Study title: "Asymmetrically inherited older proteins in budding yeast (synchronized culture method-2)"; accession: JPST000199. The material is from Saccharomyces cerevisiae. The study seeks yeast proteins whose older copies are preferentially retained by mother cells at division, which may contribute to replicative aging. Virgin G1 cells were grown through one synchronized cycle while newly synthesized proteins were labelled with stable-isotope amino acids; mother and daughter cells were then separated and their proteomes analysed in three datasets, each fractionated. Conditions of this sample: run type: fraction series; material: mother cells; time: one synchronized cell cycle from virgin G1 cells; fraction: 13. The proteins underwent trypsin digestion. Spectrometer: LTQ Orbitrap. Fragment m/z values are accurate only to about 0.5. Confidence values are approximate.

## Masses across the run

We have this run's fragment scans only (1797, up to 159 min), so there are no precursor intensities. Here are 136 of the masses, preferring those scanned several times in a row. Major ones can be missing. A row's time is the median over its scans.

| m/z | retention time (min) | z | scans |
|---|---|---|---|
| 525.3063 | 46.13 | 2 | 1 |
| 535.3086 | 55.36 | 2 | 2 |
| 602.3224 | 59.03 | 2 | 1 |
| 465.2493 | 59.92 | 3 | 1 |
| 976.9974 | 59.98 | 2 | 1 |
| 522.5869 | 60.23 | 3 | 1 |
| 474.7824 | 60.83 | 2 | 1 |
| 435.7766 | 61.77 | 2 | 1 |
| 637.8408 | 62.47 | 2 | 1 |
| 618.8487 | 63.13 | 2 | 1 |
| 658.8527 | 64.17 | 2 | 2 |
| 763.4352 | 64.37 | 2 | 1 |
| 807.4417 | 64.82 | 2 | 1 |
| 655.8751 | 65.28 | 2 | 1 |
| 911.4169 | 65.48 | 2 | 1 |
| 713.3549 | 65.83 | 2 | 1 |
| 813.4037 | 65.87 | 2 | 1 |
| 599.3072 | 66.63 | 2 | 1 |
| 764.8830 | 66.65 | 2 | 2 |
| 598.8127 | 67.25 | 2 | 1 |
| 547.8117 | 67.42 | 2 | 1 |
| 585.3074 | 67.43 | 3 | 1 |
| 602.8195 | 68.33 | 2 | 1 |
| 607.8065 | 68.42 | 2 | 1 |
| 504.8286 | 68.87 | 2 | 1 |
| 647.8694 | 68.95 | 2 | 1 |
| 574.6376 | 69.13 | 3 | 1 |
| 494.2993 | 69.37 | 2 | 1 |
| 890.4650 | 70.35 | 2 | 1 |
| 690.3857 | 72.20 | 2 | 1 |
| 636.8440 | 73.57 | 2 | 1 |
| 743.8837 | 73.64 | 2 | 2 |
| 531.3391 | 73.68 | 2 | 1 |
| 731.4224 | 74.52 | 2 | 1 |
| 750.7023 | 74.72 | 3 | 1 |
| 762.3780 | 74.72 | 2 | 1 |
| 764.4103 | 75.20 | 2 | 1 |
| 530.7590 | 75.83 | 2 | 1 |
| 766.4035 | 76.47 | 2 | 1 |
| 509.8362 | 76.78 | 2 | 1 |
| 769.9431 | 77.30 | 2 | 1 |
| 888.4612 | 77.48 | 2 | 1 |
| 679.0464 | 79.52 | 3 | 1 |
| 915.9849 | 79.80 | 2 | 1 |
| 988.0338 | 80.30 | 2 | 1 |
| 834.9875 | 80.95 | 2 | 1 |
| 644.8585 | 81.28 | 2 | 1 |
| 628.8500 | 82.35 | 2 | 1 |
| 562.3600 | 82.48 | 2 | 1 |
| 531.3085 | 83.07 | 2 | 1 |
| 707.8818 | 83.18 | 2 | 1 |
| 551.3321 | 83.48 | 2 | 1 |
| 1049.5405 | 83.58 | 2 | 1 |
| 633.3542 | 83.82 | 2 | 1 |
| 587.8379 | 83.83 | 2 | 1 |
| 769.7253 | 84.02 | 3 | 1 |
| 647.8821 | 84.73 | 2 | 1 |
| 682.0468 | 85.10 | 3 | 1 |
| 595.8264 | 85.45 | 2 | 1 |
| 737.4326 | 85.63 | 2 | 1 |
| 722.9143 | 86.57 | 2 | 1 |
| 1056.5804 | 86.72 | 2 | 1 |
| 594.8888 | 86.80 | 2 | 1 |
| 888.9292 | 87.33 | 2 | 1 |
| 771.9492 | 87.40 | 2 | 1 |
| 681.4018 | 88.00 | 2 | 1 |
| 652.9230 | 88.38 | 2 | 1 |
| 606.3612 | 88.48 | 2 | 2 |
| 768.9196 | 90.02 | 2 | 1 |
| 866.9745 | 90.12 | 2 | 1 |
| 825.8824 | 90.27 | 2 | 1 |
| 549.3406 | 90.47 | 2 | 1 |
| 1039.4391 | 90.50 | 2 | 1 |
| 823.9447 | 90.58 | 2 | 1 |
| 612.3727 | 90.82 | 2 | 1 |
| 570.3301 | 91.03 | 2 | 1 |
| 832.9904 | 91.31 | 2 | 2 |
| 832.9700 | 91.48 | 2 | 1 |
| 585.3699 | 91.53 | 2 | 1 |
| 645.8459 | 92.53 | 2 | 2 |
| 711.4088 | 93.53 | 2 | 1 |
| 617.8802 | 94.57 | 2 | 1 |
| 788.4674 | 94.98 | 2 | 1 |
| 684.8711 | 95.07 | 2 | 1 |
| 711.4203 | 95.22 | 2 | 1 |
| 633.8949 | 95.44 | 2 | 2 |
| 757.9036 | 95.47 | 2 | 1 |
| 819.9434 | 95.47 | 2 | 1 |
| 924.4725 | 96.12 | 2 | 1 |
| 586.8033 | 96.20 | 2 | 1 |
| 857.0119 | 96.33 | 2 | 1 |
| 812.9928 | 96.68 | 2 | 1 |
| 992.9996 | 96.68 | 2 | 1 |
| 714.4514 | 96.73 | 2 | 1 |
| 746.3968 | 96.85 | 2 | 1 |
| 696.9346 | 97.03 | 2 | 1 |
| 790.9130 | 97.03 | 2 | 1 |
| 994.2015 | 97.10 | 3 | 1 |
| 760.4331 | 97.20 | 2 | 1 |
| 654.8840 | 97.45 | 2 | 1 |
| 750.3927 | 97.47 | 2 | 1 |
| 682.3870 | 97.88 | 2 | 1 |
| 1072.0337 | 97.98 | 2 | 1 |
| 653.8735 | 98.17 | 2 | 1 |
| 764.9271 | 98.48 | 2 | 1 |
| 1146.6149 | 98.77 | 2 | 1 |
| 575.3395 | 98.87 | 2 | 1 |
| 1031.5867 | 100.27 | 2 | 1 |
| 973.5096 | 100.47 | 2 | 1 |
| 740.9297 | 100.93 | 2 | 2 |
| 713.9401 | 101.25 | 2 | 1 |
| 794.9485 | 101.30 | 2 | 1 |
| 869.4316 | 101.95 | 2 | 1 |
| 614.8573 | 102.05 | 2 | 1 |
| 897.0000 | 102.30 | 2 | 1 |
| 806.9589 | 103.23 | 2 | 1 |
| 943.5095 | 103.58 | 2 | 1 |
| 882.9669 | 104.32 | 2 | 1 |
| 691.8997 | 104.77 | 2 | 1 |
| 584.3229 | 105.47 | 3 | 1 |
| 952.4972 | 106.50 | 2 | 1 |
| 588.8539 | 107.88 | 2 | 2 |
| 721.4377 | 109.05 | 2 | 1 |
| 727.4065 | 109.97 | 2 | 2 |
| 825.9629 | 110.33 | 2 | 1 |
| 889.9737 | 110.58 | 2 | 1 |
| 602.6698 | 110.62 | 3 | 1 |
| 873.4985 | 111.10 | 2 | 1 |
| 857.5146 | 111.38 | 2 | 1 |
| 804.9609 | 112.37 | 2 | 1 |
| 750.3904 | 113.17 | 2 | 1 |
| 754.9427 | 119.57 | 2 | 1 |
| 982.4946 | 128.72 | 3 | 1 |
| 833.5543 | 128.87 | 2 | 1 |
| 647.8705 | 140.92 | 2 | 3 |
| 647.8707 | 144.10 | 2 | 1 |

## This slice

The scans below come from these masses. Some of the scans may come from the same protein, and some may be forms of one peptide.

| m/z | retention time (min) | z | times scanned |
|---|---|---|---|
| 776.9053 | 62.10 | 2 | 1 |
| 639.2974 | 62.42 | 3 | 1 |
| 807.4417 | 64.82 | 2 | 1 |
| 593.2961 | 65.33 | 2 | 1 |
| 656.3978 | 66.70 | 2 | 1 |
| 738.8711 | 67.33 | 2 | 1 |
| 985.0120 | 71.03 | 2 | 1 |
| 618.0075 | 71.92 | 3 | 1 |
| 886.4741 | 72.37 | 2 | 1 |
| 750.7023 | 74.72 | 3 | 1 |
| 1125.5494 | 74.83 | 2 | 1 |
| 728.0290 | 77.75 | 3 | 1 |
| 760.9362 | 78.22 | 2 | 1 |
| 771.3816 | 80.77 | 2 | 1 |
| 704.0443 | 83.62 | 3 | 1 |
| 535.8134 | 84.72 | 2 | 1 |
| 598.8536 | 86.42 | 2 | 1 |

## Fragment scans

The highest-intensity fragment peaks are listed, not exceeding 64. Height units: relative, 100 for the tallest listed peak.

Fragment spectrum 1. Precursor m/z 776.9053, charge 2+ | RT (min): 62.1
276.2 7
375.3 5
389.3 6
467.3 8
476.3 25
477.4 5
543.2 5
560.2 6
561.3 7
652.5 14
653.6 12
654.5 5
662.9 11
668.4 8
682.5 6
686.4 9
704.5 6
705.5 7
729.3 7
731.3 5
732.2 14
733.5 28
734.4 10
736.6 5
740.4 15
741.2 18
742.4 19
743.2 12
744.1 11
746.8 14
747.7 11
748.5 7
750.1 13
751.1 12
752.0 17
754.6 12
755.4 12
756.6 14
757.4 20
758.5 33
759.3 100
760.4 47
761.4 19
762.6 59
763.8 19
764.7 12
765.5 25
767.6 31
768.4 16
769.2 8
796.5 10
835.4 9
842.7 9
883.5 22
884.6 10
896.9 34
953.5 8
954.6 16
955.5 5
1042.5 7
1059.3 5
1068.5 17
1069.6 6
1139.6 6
Sequence: EVANANASNSLSITR(+6) - 0.99
From: Antiviral helicase SKI2 (SKI2, P35207)
Peak assignments: b5-18 at 467.3; b7-18 at 652.5; y13^2+ at 662.9; y6 at 682.5; a8 at 729.3; b8-17 at 740.4; b8 at 757.4; precursor-18^2+ at 767.6; y7 at 796.5; y8 at 883.5; y8 13C at 884.6; y9 at 954.6; y9 13C at 955.5; y10 at 1068.5; y10 13C at 1069.6; y11 at 1139.6

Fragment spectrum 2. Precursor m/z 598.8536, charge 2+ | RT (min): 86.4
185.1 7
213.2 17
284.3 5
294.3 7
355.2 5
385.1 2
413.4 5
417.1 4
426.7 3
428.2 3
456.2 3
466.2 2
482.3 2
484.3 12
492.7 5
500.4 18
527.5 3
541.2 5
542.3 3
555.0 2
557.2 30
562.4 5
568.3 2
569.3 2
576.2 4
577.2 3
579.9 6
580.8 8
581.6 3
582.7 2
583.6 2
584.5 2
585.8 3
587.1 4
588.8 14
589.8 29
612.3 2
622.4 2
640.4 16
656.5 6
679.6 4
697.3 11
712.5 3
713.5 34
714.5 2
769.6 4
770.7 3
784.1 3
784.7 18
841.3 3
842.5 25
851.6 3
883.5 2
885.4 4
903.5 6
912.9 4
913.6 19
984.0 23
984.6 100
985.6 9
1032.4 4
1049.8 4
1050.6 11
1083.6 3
Sequence: SNIIVLSVHSK - 0.95
From: Lethal(2) giant larvae protein homolog SRO77 (SRO77, P38163)
Peak assignments: b2-17 at 185.1; b4 at 428.2; b5 at 527.5; y5 at 557.2; precursor-18^2+ at 589.8; b6-18 at 622.4; b6 at 640.4; b10 at 1050.6

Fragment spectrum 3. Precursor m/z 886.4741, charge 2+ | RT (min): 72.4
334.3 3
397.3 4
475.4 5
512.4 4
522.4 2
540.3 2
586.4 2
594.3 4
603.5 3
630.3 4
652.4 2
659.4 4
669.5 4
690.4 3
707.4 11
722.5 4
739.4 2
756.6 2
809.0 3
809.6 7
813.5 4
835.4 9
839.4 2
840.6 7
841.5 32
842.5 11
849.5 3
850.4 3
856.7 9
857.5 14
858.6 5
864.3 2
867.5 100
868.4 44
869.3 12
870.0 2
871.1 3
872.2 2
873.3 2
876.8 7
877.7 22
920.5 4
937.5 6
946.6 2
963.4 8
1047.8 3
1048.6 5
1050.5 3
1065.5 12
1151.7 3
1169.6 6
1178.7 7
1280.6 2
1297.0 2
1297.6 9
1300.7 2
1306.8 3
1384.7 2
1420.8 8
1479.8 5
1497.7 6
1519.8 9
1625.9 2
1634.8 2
Sequence: HDVNQIQQSLQSIQK(+6) - 0.99
From: Importin beta-like protein KAP122 (KAP122, P32767)
Peak assignments: b3-18 at 334.3; b5 at 594.3; b6-17 at 690.4; b6 at 707.4; y6 at 722.5; b7 at 835.4; precursor-18^2+ at 877.7; y8-17 at 920.5; y8 at 937.5; b8 at 963.4; y9-17 at 1048.6; b9 at 1050.5; y9 at 1065.5; y10 at 1178.7; y11 at 1306.8; y12 at 1420.8; y13 at 1519.8; y14 at 1634.8

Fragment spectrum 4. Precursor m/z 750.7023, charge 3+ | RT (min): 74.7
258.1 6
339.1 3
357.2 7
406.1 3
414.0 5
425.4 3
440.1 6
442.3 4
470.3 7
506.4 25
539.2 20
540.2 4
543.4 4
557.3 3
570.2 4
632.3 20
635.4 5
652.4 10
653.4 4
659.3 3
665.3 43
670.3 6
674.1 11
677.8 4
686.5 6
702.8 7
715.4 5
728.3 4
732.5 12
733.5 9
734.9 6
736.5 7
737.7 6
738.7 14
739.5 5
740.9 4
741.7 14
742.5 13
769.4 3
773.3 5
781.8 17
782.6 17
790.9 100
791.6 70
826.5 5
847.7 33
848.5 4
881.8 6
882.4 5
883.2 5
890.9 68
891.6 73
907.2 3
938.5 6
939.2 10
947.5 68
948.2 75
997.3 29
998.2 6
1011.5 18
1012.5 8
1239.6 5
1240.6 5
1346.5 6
Sequence: SGLVLSLPHGYDGQGPEHSSGR - 0.99
From: 2-oxoglutarate dehydrogenase, mitochondrial (KGD1, P20967)
Peak assignments: b3 at 258.1; b4-18 at 339.1; b4 at 357.2; y4 at 406.1; b5 at 470.3; y10^2+ at 506.4; b6-18 at 539.2; b6-18 13C at 540.2; y5 at 543.4; b6 at 557.3; y18^3+ at 632.3; b7-18 at 652.4; b7-18 13C at 653.4; y19^3+ at 665.3; b7 at 670.3; y13^2+ at 674.1; b15-18^2+ at 732.5; b15^2+ at 741.7; y7 at 769.4; y15-18^2+ or b16-17^2+ at 781.8; y15^2+ at 790.9; y8 at 826.5; y16^2+ at 847.7; y17^2+ at 890.9; y18^2+ at 947.5; y19^2+ at 997.3; y10 at 1011.5; y10 13C at 1012.5; b12 at 1239.6; b12 13C at 1240.6; y13 at 1346.5

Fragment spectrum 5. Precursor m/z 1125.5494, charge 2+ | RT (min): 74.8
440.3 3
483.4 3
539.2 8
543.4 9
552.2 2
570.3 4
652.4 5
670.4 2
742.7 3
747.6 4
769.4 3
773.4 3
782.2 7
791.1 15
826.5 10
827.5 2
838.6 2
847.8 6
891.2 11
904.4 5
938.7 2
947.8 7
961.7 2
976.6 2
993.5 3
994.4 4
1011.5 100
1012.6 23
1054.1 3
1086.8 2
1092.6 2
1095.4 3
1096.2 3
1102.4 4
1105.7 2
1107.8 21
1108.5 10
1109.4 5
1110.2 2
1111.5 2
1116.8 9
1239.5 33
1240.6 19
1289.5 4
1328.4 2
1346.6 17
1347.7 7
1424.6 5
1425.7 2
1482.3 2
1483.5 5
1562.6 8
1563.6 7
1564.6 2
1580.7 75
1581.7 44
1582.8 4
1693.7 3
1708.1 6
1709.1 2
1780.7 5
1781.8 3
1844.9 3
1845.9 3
Same neutral mass as scan 4, in a different charge state and at about the same time. The peaks in common include that scan's y5, y7, y8, y10, y13, y15^2+, y17^2+ and y18^2+.
Sequence: SGLVLSLPHGYDGQGPEHSSGR - 0.99
From: 2-oxoglutarate dehydrogenase, mitochondrial (KGD1, P20967)
Peak assignments: b6-18 at 539.2; y5 at 543.4; b7-18 at 652.4; b7 at 670.4; y7 at 769.4; y15^2+ at 791.1; y8 at 826.5; y8 13C at 827.5; y17^2+ at 891.2; b9 at 904.4; y18^2+ at 947.8; b10 at 961.7; y10-18 at 993.5; y10-17 at 994.4; y10 at 1011.5; y10 13C at 1012.6; y11-18 at 1108.5; precursor-18^2+ at 1116.8; b12 at 1239.5; b12 13C at 1240.6; y12 at 1289.5; y13 at 1346.6; y13 13C at 1347.7; b14 at 1424.6; b14 13C at 1425.7; y14 at 1483.5; y15-18 at 1562.6; y15-18 13C at 1563.6; y15 at 1580.7; y15 13C at 1581.7; y16 at 1693.7; b17 at 1708.1; b17 13C at 1709.1; y17 at 1780.7; y17 13C at 1781.8; b18 at 1844.9; b18 13C at 1845.9

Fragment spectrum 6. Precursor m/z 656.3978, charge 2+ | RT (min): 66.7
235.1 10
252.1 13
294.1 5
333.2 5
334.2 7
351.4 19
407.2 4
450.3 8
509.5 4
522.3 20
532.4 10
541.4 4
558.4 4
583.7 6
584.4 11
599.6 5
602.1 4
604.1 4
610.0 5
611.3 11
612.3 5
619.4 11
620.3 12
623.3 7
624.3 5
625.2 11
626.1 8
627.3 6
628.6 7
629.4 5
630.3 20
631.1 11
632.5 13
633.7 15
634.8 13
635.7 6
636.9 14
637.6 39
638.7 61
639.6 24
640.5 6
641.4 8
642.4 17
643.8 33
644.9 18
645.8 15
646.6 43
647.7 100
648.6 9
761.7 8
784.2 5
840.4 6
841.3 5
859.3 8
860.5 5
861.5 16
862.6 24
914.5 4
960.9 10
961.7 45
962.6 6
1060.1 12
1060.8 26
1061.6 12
Sequence: SK(+6)EVEK(+6)AHPIR(+6) - 0.90
From: Pre-mRNA-splicing factor 8 (PRP8, P33334)
Peak assignments: y2 at 294.1; b3-18 at 333.2; b3-17 at 334.2; b3 at 351.4; b4 at 450.3; y5 at 599.6; precursor-18^2+ at 647.7; y7 at 862.6; y8 at 961.7; y8 13C at 962.6

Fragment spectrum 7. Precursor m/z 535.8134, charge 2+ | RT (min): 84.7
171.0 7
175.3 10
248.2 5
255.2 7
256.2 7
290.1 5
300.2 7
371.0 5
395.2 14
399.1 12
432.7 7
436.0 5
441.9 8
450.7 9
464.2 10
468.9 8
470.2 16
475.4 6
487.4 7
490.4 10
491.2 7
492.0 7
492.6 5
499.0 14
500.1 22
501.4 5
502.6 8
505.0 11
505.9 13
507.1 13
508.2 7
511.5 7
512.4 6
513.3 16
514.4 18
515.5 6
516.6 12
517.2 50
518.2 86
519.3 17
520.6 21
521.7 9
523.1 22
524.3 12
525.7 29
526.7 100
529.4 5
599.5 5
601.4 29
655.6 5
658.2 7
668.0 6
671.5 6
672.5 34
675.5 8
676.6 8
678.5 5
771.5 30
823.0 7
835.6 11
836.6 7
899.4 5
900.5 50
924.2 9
Sequence: AVEVASLFTK(+6) - 0.99
From: N-terminal acetyltransferase A complex subunit NAT1 (NAT1, P12945)
Peak assignments: b2 at 171.0; b3 at 300.2; b4 at 399.1; y8^2+ at 450.7; b5 at 470.2; y4 at 514.4; y4 13C at 515.5; precursor-18^2+ at 526.7; a6 at 529.4; y5 at 601.4; y6 at 672.5; y7 at 771.5; y8 at 900.5

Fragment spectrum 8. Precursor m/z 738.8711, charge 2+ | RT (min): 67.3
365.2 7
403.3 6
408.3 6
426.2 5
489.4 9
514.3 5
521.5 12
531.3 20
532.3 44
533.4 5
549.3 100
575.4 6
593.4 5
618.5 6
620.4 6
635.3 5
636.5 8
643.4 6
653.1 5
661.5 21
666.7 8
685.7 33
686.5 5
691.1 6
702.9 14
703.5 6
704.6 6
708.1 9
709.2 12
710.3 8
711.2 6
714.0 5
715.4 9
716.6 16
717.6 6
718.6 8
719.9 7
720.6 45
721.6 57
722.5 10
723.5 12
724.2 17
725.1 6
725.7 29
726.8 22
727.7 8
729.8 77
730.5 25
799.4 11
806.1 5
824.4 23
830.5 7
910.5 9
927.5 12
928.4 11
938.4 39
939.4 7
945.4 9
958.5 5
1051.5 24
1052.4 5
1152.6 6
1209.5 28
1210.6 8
Sequence: GPIGTLNYEPNSSK - 0.99
From: Plasma membrane-associated coenzyme Q6 reductase PGA3 (PGA3, Q12746)
Peak assignments: b5-18 at 408.3; b5 at 426.2; y5-18 at 514.3; b6-18 at 521.5; y5 at 532.3; y5 13C at 533.4; b7-18 at 635.3; y6-18 at 643.4; y6 at 661.5; precursor-18^2+ at 729.8; b8-17 at 799.4; y7 at 824.4; b9-18 at 927.5; y8 at 938.4; y8 13C at 939.4; b9 at 945.4; y9 at 1051.5; y9 13C at 1052.4; y10 at 1152.6; y11 at 1209.5; y11 13C at 1210.6

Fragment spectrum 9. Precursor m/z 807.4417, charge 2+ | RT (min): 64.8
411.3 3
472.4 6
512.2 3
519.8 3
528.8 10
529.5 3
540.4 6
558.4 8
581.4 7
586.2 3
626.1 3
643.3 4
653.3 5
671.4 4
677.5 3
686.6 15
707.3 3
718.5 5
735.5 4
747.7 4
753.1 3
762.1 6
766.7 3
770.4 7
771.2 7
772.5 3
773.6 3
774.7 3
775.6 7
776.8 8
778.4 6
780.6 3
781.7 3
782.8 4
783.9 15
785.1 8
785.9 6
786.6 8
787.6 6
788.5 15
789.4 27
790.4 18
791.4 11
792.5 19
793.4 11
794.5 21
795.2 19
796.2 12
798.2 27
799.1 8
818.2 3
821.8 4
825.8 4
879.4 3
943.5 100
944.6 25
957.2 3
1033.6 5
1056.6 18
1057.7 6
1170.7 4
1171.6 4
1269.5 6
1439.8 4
Sequence: LESLDIPAGHHVAVR - 0.99
From: Plasma membrane-associated coenzyme Q6 reductase PGA3 (PGA3, Q12746)
Peak assignments: y9^2+ at 472.4; y10^2+ at 528.8; b5-18 at 540.4; b5 at 558.4; y5 at 581.4; a6 at 643.3; b6-18 at 653.3; b6 at 671.4; y13^2+ at 686.6; y6 at 718.5; y7 at 775.6; precursor-18^2+ at 798.2; y9 at 943.5; y9 13C at 944.6; b10 at 1033.6; y10 at 1056.6; y10 13C at 1057.7; b11 at 1170.7; y11 at 1171.6; b14 at 1439.8

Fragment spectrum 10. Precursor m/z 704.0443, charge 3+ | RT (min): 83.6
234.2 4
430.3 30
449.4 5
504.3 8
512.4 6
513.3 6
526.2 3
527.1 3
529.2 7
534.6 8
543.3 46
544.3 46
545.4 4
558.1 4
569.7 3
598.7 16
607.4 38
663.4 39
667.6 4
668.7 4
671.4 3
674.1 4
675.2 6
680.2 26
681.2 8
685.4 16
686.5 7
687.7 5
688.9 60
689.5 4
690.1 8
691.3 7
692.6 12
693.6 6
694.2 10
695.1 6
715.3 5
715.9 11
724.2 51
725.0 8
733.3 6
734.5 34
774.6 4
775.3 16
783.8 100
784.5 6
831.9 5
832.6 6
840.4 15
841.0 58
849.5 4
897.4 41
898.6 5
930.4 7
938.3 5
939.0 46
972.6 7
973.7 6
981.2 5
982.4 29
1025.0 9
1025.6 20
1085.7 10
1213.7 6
Sequence: no reliable match

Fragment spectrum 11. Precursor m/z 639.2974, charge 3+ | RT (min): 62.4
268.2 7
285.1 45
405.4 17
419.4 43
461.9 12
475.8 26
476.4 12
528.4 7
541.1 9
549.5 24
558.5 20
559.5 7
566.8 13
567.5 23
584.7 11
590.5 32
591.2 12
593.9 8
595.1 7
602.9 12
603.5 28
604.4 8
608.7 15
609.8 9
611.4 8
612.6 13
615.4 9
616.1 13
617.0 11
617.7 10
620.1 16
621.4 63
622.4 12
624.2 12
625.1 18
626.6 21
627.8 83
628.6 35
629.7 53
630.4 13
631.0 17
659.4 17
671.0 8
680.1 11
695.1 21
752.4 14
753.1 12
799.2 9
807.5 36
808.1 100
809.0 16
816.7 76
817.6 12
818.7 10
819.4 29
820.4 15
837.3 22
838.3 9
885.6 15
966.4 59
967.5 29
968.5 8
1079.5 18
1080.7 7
Sequence: FHQDDGHIFC(cam)TPSQVK - 0.99
From: Threonine--tRNA ligase, mitochondrial (MST1, P07236)
Peak assignments: b2-17 at 268.2; b2 at 285.1; b7^2+ at 419.4; b8^2+ at 475.8; b4 at 528.4; b9^2+ at 549.5; y15^3+ or b15^3+ at 590.5; b10^2+ at 629.7; y6 at 659.4; b11-18^2+ at 671.0; b11^2+ at 680.1; y12^2+ at 695.1; y13^2+ at 752.4; y14-18^2+ at 807.5; y14^2+ at 816.7; y7 at 819.4; y7 13C at 820.4; b7 at 837.3; b7 13C at 838.3; b15^2+ at 885.6; y8 at 966.4; y8 13C at 967.5; y9 at 1079.5; y9 13C at 1080.7

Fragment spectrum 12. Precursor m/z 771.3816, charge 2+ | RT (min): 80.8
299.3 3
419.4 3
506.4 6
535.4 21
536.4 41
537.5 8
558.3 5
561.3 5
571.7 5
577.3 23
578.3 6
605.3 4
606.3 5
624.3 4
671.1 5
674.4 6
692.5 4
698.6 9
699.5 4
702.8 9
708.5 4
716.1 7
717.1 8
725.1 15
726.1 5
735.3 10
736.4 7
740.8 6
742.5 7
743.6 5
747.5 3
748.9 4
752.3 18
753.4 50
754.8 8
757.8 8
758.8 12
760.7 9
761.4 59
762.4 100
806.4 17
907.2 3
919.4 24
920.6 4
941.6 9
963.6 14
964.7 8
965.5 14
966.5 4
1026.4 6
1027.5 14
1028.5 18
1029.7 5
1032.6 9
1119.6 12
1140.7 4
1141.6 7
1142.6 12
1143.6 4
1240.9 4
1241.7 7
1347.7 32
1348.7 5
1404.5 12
Sequence: HGPMSLINDAMVTR - 0.99
From: Small nuclear ribonucleoprotein Sm D2 (SMD2, Q06217)
Peak assignments: y4 at 506.4; y5 at 577.3; y5 13C at 578.3; b6-18 at 605.3; b6-17 at 606.3; y13^2+ at 702.8; b7 at 736.4; precursor-18^2+ at 762.4; y7 at 806.4; y8 at 919.4; y8 13C at 920.6; b9 at 965.5; b9 13C at 966.5; y9 at 1032.6; y10 at 1119.6; y12 at 1347.7; y12 13C at 1348.7

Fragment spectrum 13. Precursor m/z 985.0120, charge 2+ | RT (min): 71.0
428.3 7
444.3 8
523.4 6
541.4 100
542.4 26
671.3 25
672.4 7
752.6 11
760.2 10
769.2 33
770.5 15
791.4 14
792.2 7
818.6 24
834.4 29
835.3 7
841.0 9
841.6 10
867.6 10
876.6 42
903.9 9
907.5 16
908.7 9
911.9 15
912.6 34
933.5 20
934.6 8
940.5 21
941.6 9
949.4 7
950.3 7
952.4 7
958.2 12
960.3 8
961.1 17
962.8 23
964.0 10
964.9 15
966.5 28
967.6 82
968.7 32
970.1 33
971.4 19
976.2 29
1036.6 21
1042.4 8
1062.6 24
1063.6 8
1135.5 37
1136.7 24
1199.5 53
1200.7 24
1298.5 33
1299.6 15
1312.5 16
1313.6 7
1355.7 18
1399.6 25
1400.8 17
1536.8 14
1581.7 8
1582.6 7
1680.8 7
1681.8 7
Sequence: YGIVHSLHEVYGPEVAAK - 0.99
From: DNA-directed RNA polymerase I subunit RPA190 (RPA190, P10964)
Peak assignments: y7 at 671.3; y7 13C at 672.4; y14^2+ at 769.2; b7 at 770.5; b14^2+ at 791.4; y15^2+ at 818.6; y8 at 834.4; y8 13C at 835.3; b15^2+ at 841.0; b16^2+ at 876.6; b8 at 907.5; b8 13C at 908.7; b17^2+ at 911.9; y9 at 933.5; y9 13C at 934.6; precursor-18^2+ at 976.2; b9 at 1036.6; y10 at 1062.6; y10 13C at 1063.6; b10 at 1135.5; b10 13C at 1136.7; y11 at 1199.5; b11 at 1298.5; b11 13C at 1299.6; y12 at 1312.5; y12 13C at 1313.6; b12 at 1355.7; y13 at 1399.6; y14 at 1536.8; b14 at 1581.7; b14 13C at 1582.6; b15 at 1680.8; b15 13C at 1681.8

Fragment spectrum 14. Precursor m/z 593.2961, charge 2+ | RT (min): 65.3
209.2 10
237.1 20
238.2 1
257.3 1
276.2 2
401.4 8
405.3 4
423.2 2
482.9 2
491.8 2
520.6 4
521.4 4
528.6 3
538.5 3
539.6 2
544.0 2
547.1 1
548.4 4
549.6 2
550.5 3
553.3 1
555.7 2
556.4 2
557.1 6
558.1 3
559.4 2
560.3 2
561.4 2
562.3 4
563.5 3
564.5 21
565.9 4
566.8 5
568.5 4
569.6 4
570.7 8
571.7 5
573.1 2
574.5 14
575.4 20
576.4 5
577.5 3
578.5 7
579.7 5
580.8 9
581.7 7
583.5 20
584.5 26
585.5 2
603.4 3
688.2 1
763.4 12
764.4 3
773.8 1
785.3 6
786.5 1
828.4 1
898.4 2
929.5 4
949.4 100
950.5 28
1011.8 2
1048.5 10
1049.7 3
Sequence: HVWC(cam)SDIIR - 0.99
From: E3 ubiquitin-protein ligase TOM1 (TOM1, Q03280)
Peak assignments: a2 at 209.2; b2 at 237.1; y3 at 401.4; b3-18 at 405.3; b4 at 583.5; precursor-18^2+ at 584.5; y5 at 603.4; y6 at 763.4; y6 13C at 764.4; b6 at 785.3; b6 13C at 786.5; b7 at 898.4; y7 at 949.4; y7 13C at 950.5; y8 at 1048.5; y8 13C at 1049.7

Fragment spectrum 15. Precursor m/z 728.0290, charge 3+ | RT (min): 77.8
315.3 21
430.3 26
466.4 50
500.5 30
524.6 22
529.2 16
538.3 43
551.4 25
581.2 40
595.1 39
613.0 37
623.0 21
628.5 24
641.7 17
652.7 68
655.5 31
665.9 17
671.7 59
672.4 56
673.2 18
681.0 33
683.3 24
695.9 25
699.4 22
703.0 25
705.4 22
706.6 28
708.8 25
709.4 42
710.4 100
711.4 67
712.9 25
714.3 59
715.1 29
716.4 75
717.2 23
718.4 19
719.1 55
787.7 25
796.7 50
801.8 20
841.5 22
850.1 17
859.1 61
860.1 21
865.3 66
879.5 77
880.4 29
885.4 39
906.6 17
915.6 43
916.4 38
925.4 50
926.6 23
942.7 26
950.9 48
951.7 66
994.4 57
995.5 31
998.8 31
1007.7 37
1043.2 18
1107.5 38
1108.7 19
Sequence: PAIATHYSPHLDGLQDYQR - 0.99
From: Acetyl-coenzyme A synthetase 1 (ACS1, Q01574)
Peak assignments: y3 at 466.4; b10^2+ at 538.3; y4 at 581.2; b11^2+ at 595.1; y10^2+ at 623.0; b12^2+ at 652.7; y11^2+ at 671.7; b13^2+ at 681.0; y18^3+ at 695.9; y5 at 709.4; y13^2+ at 796.7; b15^2+ at 801.8; b8 at 841.5; b16-18^2+ at 850.1; b16^2+ at 859.1; y14^2+ at 865.3; y7 at 879.5; y7 13C at 880.4; y15-18^2+ at 906.6; y15^2+ at 915.6; y16^2+ at 950.9; y8 at 994.4; y8 13C at 995.5; y17^2+ at 1007.7; y18^2+ at 1043.2; y9 at 1107.5; y9 13C at 1108.7

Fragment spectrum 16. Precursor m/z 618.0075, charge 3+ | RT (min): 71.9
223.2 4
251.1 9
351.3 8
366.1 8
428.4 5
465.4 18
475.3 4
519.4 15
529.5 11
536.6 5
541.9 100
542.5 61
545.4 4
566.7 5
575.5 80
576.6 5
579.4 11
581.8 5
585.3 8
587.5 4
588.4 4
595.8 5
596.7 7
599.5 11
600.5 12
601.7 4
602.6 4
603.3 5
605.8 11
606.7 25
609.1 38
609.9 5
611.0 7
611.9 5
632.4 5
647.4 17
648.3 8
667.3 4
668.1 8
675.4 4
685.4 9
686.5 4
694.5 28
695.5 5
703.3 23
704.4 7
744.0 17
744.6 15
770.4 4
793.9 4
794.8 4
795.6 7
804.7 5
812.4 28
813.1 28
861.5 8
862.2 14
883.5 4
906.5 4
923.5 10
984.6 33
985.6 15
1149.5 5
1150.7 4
Sequence: VEHVTHPEQYIPGVLK(+6) - 0.99
From: Nucleolar GTP-binding protein 2 (NOG2, P53742)
Peak assignments: b3 at 366.1; b8^2+ or b4 at 465.4; y5 at 519.4; b9^2+ at 529.5; y14^3+ at 541.9; y10^2+ at 575.5; y15^3+ at 585.3; b10^2+ at 611.0; y6 at 632.4; b11^2+ at 667.3; b6-18 or y12-18^2+ at 685.4; y12^2+ at 694.5; b6 at 703.3; b6 13C at 704.4; y13^2+ at 744.0; b14^2+ at 793.9; y7 at 795.6; y14^2+ at 812.4; y8 at 923.5

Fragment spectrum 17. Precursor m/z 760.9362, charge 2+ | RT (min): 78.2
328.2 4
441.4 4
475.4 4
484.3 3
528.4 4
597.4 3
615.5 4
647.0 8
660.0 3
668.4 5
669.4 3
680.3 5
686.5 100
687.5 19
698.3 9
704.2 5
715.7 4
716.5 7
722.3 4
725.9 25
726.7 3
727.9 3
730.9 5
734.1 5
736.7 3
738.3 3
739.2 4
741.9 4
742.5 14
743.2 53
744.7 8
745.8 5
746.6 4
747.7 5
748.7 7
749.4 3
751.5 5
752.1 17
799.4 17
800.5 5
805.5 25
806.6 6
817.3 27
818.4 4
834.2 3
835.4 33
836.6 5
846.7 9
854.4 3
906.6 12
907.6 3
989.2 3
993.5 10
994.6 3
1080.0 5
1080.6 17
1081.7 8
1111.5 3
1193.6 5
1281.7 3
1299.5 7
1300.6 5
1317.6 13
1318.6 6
Sequence: VEVISSTLPNTGIGK(+6) - 0.80
From: SED5-binding protein 2 (SFB2, P53953), if the peptide is right
Peak assignments: b3 at 328.2; b4 at 441.4; b5 at 528.4; b6 at 615.5; y13^2+ at 647.0; b7-18 at 698.3; b7 at 716.5; precursor-18^2+ at 752.1; y8 at 805.5; y8 13C at 806.6; y9 at 906.6; y9 13C at 907.6; y10 at 993.5; y10 13C at 994.6; y11 at 1080.6; y11 13C at 1081.7

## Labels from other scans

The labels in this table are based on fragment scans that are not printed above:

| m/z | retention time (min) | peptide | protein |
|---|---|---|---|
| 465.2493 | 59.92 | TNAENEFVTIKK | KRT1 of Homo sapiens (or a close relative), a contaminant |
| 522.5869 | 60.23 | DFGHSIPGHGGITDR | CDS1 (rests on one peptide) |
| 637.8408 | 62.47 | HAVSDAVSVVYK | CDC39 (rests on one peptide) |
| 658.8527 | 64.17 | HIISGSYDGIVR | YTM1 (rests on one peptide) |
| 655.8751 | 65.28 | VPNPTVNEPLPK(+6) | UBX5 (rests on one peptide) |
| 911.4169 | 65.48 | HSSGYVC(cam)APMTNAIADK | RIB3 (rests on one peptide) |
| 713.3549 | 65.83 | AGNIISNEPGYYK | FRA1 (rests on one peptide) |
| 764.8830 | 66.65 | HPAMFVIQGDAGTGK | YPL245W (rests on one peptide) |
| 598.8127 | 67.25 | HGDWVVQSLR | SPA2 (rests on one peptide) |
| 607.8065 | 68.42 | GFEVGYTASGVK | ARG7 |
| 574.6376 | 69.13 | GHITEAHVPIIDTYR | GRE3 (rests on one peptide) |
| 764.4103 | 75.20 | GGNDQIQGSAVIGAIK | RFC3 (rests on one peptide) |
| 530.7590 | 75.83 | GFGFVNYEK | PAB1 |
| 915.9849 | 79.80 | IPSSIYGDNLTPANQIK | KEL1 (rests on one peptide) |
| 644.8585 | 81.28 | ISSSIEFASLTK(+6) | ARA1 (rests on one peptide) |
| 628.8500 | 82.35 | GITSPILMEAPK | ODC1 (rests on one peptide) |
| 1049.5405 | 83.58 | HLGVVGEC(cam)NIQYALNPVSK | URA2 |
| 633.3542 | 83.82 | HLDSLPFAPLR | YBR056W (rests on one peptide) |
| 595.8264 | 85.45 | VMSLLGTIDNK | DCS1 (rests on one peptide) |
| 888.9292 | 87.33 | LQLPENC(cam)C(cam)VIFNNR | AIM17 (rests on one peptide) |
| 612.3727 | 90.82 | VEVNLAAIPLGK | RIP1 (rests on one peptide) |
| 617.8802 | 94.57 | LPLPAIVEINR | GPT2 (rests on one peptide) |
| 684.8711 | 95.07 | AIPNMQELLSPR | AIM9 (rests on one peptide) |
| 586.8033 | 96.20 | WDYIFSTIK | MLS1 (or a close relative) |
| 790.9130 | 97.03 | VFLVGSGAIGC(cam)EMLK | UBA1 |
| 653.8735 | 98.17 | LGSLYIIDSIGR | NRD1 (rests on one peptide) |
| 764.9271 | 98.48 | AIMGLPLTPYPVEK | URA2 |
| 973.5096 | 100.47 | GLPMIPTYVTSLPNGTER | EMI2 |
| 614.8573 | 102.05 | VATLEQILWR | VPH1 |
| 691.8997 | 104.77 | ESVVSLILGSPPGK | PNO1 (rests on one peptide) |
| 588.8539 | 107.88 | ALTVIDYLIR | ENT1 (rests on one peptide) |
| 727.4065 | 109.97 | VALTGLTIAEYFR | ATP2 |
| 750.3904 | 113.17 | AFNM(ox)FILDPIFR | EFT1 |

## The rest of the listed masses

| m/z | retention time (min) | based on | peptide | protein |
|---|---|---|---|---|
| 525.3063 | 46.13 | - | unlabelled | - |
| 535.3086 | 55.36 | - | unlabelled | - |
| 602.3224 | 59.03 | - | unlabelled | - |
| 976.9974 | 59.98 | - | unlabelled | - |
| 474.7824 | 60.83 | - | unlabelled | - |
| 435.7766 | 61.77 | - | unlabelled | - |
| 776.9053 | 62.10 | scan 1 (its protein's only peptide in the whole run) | EVANANASNSLSITR(+6) | SKI2 (rests on one peptide) |
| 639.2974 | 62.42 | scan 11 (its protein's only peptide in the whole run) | FHQDDGHIFC(cam)TPSQVK | MST1 (rests on one peptide) |
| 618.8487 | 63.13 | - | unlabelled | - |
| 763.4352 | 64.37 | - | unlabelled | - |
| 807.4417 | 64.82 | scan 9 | LESLDIPAGHHVAVR | PGA3 |
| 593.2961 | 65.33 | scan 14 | HVWC(cam)SDIIR | TOM1 |
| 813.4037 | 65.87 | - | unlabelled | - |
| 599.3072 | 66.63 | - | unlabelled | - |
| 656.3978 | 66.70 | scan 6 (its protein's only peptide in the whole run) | SK(+6)EVEK(+6)AHPIR(+6) | PRP8 (rests on one peptide) |
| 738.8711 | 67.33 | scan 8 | GPIGTLNYEPNSSK | PGA3 |
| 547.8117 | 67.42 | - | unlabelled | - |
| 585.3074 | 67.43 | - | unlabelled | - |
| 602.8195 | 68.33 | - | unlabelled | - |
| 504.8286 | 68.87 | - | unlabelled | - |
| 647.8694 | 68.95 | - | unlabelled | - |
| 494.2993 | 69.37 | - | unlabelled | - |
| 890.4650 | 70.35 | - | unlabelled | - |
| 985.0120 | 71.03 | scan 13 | YGIVHSLHEVYGPEVAAK | RPA190 |
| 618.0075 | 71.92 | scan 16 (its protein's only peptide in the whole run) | VEHVTHPEQYIPGVLK(+6) | NOG2 (rests on one peptide) |
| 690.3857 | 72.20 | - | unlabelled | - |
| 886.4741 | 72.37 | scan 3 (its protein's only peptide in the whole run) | HDVNQIQQSLQSIQK(+6) | KAP122 (rests on one peptide) |
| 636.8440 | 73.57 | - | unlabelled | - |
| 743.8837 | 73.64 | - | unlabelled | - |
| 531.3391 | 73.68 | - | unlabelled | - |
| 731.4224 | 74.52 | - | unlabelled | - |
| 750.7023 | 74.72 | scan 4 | SGLVLSLPHGYDGQGPEHSSGR | KGD1 |
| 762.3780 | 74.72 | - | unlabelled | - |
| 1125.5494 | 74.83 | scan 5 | SGLVLSLPHGYDGQGPEHSSGR | KGD1 |
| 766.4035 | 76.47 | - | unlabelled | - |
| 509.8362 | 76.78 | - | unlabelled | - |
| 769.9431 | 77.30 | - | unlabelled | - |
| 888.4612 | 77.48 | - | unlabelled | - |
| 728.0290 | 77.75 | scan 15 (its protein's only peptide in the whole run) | PAIATHYSPHLDGLQDYQR | ACS1 (rests on one peptide) |
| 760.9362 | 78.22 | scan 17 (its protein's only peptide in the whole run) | VEVISSTLPNTGIGK(+6) (uncertain) | SFB2, if the peptide is right (rests on one peptide) |
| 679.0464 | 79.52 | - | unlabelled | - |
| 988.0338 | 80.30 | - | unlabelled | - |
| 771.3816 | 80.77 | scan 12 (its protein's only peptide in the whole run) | HGPMSLINDAMVTR | SMD2 (rests on one peptide) |
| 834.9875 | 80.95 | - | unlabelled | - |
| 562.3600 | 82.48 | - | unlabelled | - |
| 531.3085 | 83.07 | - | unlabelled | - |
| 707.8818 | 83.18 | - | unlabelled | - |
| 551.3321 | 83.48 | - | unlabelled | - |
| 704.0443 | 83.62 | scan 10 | unlabelled | - |
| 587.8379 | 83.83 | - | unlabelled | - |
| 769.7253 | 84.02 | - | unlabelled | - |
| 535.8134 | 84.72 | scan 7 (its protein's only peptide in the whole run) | AVEVASLFTK(+6) | NAT1 (rests on one peptide) |
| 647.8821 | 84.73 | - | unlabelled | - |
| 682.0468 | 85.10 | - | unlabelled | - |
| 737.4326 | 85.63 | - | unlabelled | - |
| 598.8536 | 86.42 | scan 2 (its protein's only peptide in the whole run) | SNIIVLSVHSK | SRO77 (rests on one peptide) |
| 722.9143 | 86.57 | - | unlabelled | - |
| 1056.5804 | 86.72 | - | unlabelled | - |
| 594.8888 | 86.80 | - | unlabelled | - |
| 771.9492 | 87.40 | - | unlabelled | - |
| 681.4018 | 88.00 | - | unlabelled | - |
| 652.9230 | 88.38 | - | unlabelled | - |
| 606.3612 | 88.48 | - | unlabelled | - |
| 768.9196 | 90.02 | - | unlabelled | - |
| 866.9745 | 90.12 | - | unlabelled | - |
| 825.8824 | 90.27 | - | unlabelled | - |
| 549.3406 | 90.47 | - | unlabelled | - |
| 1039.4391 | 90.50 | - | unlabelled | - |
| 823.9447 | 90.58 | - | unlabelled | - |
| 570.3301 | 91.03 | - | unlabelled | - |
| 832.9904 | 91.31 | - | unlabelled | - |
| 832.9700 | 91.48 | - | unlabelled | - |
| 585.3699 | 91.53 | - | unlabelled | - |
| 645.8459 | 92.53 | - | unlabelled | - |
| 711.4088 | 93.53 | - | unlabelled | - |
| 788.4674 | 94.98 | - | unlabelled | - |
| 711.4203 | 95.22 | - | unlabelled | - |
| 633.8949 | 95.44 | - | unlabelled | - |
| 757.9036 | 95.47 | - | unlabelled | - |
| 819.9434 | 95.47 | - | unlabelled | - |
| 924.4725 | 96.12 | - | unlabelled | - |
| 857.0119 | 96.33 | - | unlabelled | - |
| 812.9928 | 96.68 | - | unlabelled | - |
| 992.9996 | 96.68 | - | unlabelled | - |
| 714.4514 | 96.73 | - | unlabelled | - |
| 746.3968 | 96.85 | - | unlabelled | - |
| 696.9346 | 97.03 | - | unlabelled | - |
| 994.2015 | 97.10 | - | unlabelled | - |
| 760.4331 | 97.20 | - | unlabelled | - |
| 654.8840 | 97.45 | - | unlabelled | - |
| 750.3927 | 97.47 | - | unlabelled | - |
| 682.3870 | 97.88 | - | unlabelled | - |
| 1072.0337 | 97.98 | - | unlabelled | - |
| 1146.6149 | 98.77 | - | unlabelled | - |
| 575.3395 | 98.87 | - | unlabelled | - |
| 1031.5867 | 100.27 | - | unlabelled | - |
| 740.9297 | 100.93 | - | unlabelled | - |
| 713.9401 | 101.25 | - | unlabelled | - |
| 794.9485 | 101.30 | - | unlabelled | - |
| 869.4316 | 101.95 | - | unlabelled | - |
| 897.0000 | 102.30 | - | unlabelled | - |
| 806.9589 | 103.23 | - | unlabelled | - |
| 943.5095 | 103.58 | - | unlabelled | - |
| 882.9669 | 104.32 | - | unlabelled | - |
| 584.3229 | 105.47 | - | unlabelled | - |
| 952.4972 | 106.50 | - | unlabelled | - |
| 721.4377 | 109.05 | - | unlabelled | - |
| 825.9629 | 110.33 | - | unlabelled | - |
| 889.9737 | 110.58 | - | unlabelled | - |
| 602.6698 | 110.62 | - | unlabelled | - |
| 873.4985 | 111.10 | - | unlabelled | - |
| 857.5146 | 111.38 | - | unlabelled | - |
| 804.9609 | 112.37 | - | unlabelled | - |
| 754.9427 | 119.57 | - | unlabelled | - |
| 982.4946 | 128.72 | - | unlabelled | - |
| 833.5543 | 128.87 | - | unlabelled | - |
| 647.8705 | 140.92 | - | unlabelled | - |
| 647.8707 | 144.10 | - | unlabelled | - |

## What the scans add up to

- Scans 8 and 9: 2 peptides of Plasma membrane-associated coenzyme Q6 reductase PGA3 (PGA3, Q12746). These scans cover residues 98-112 and 165-178 of its 312 residues.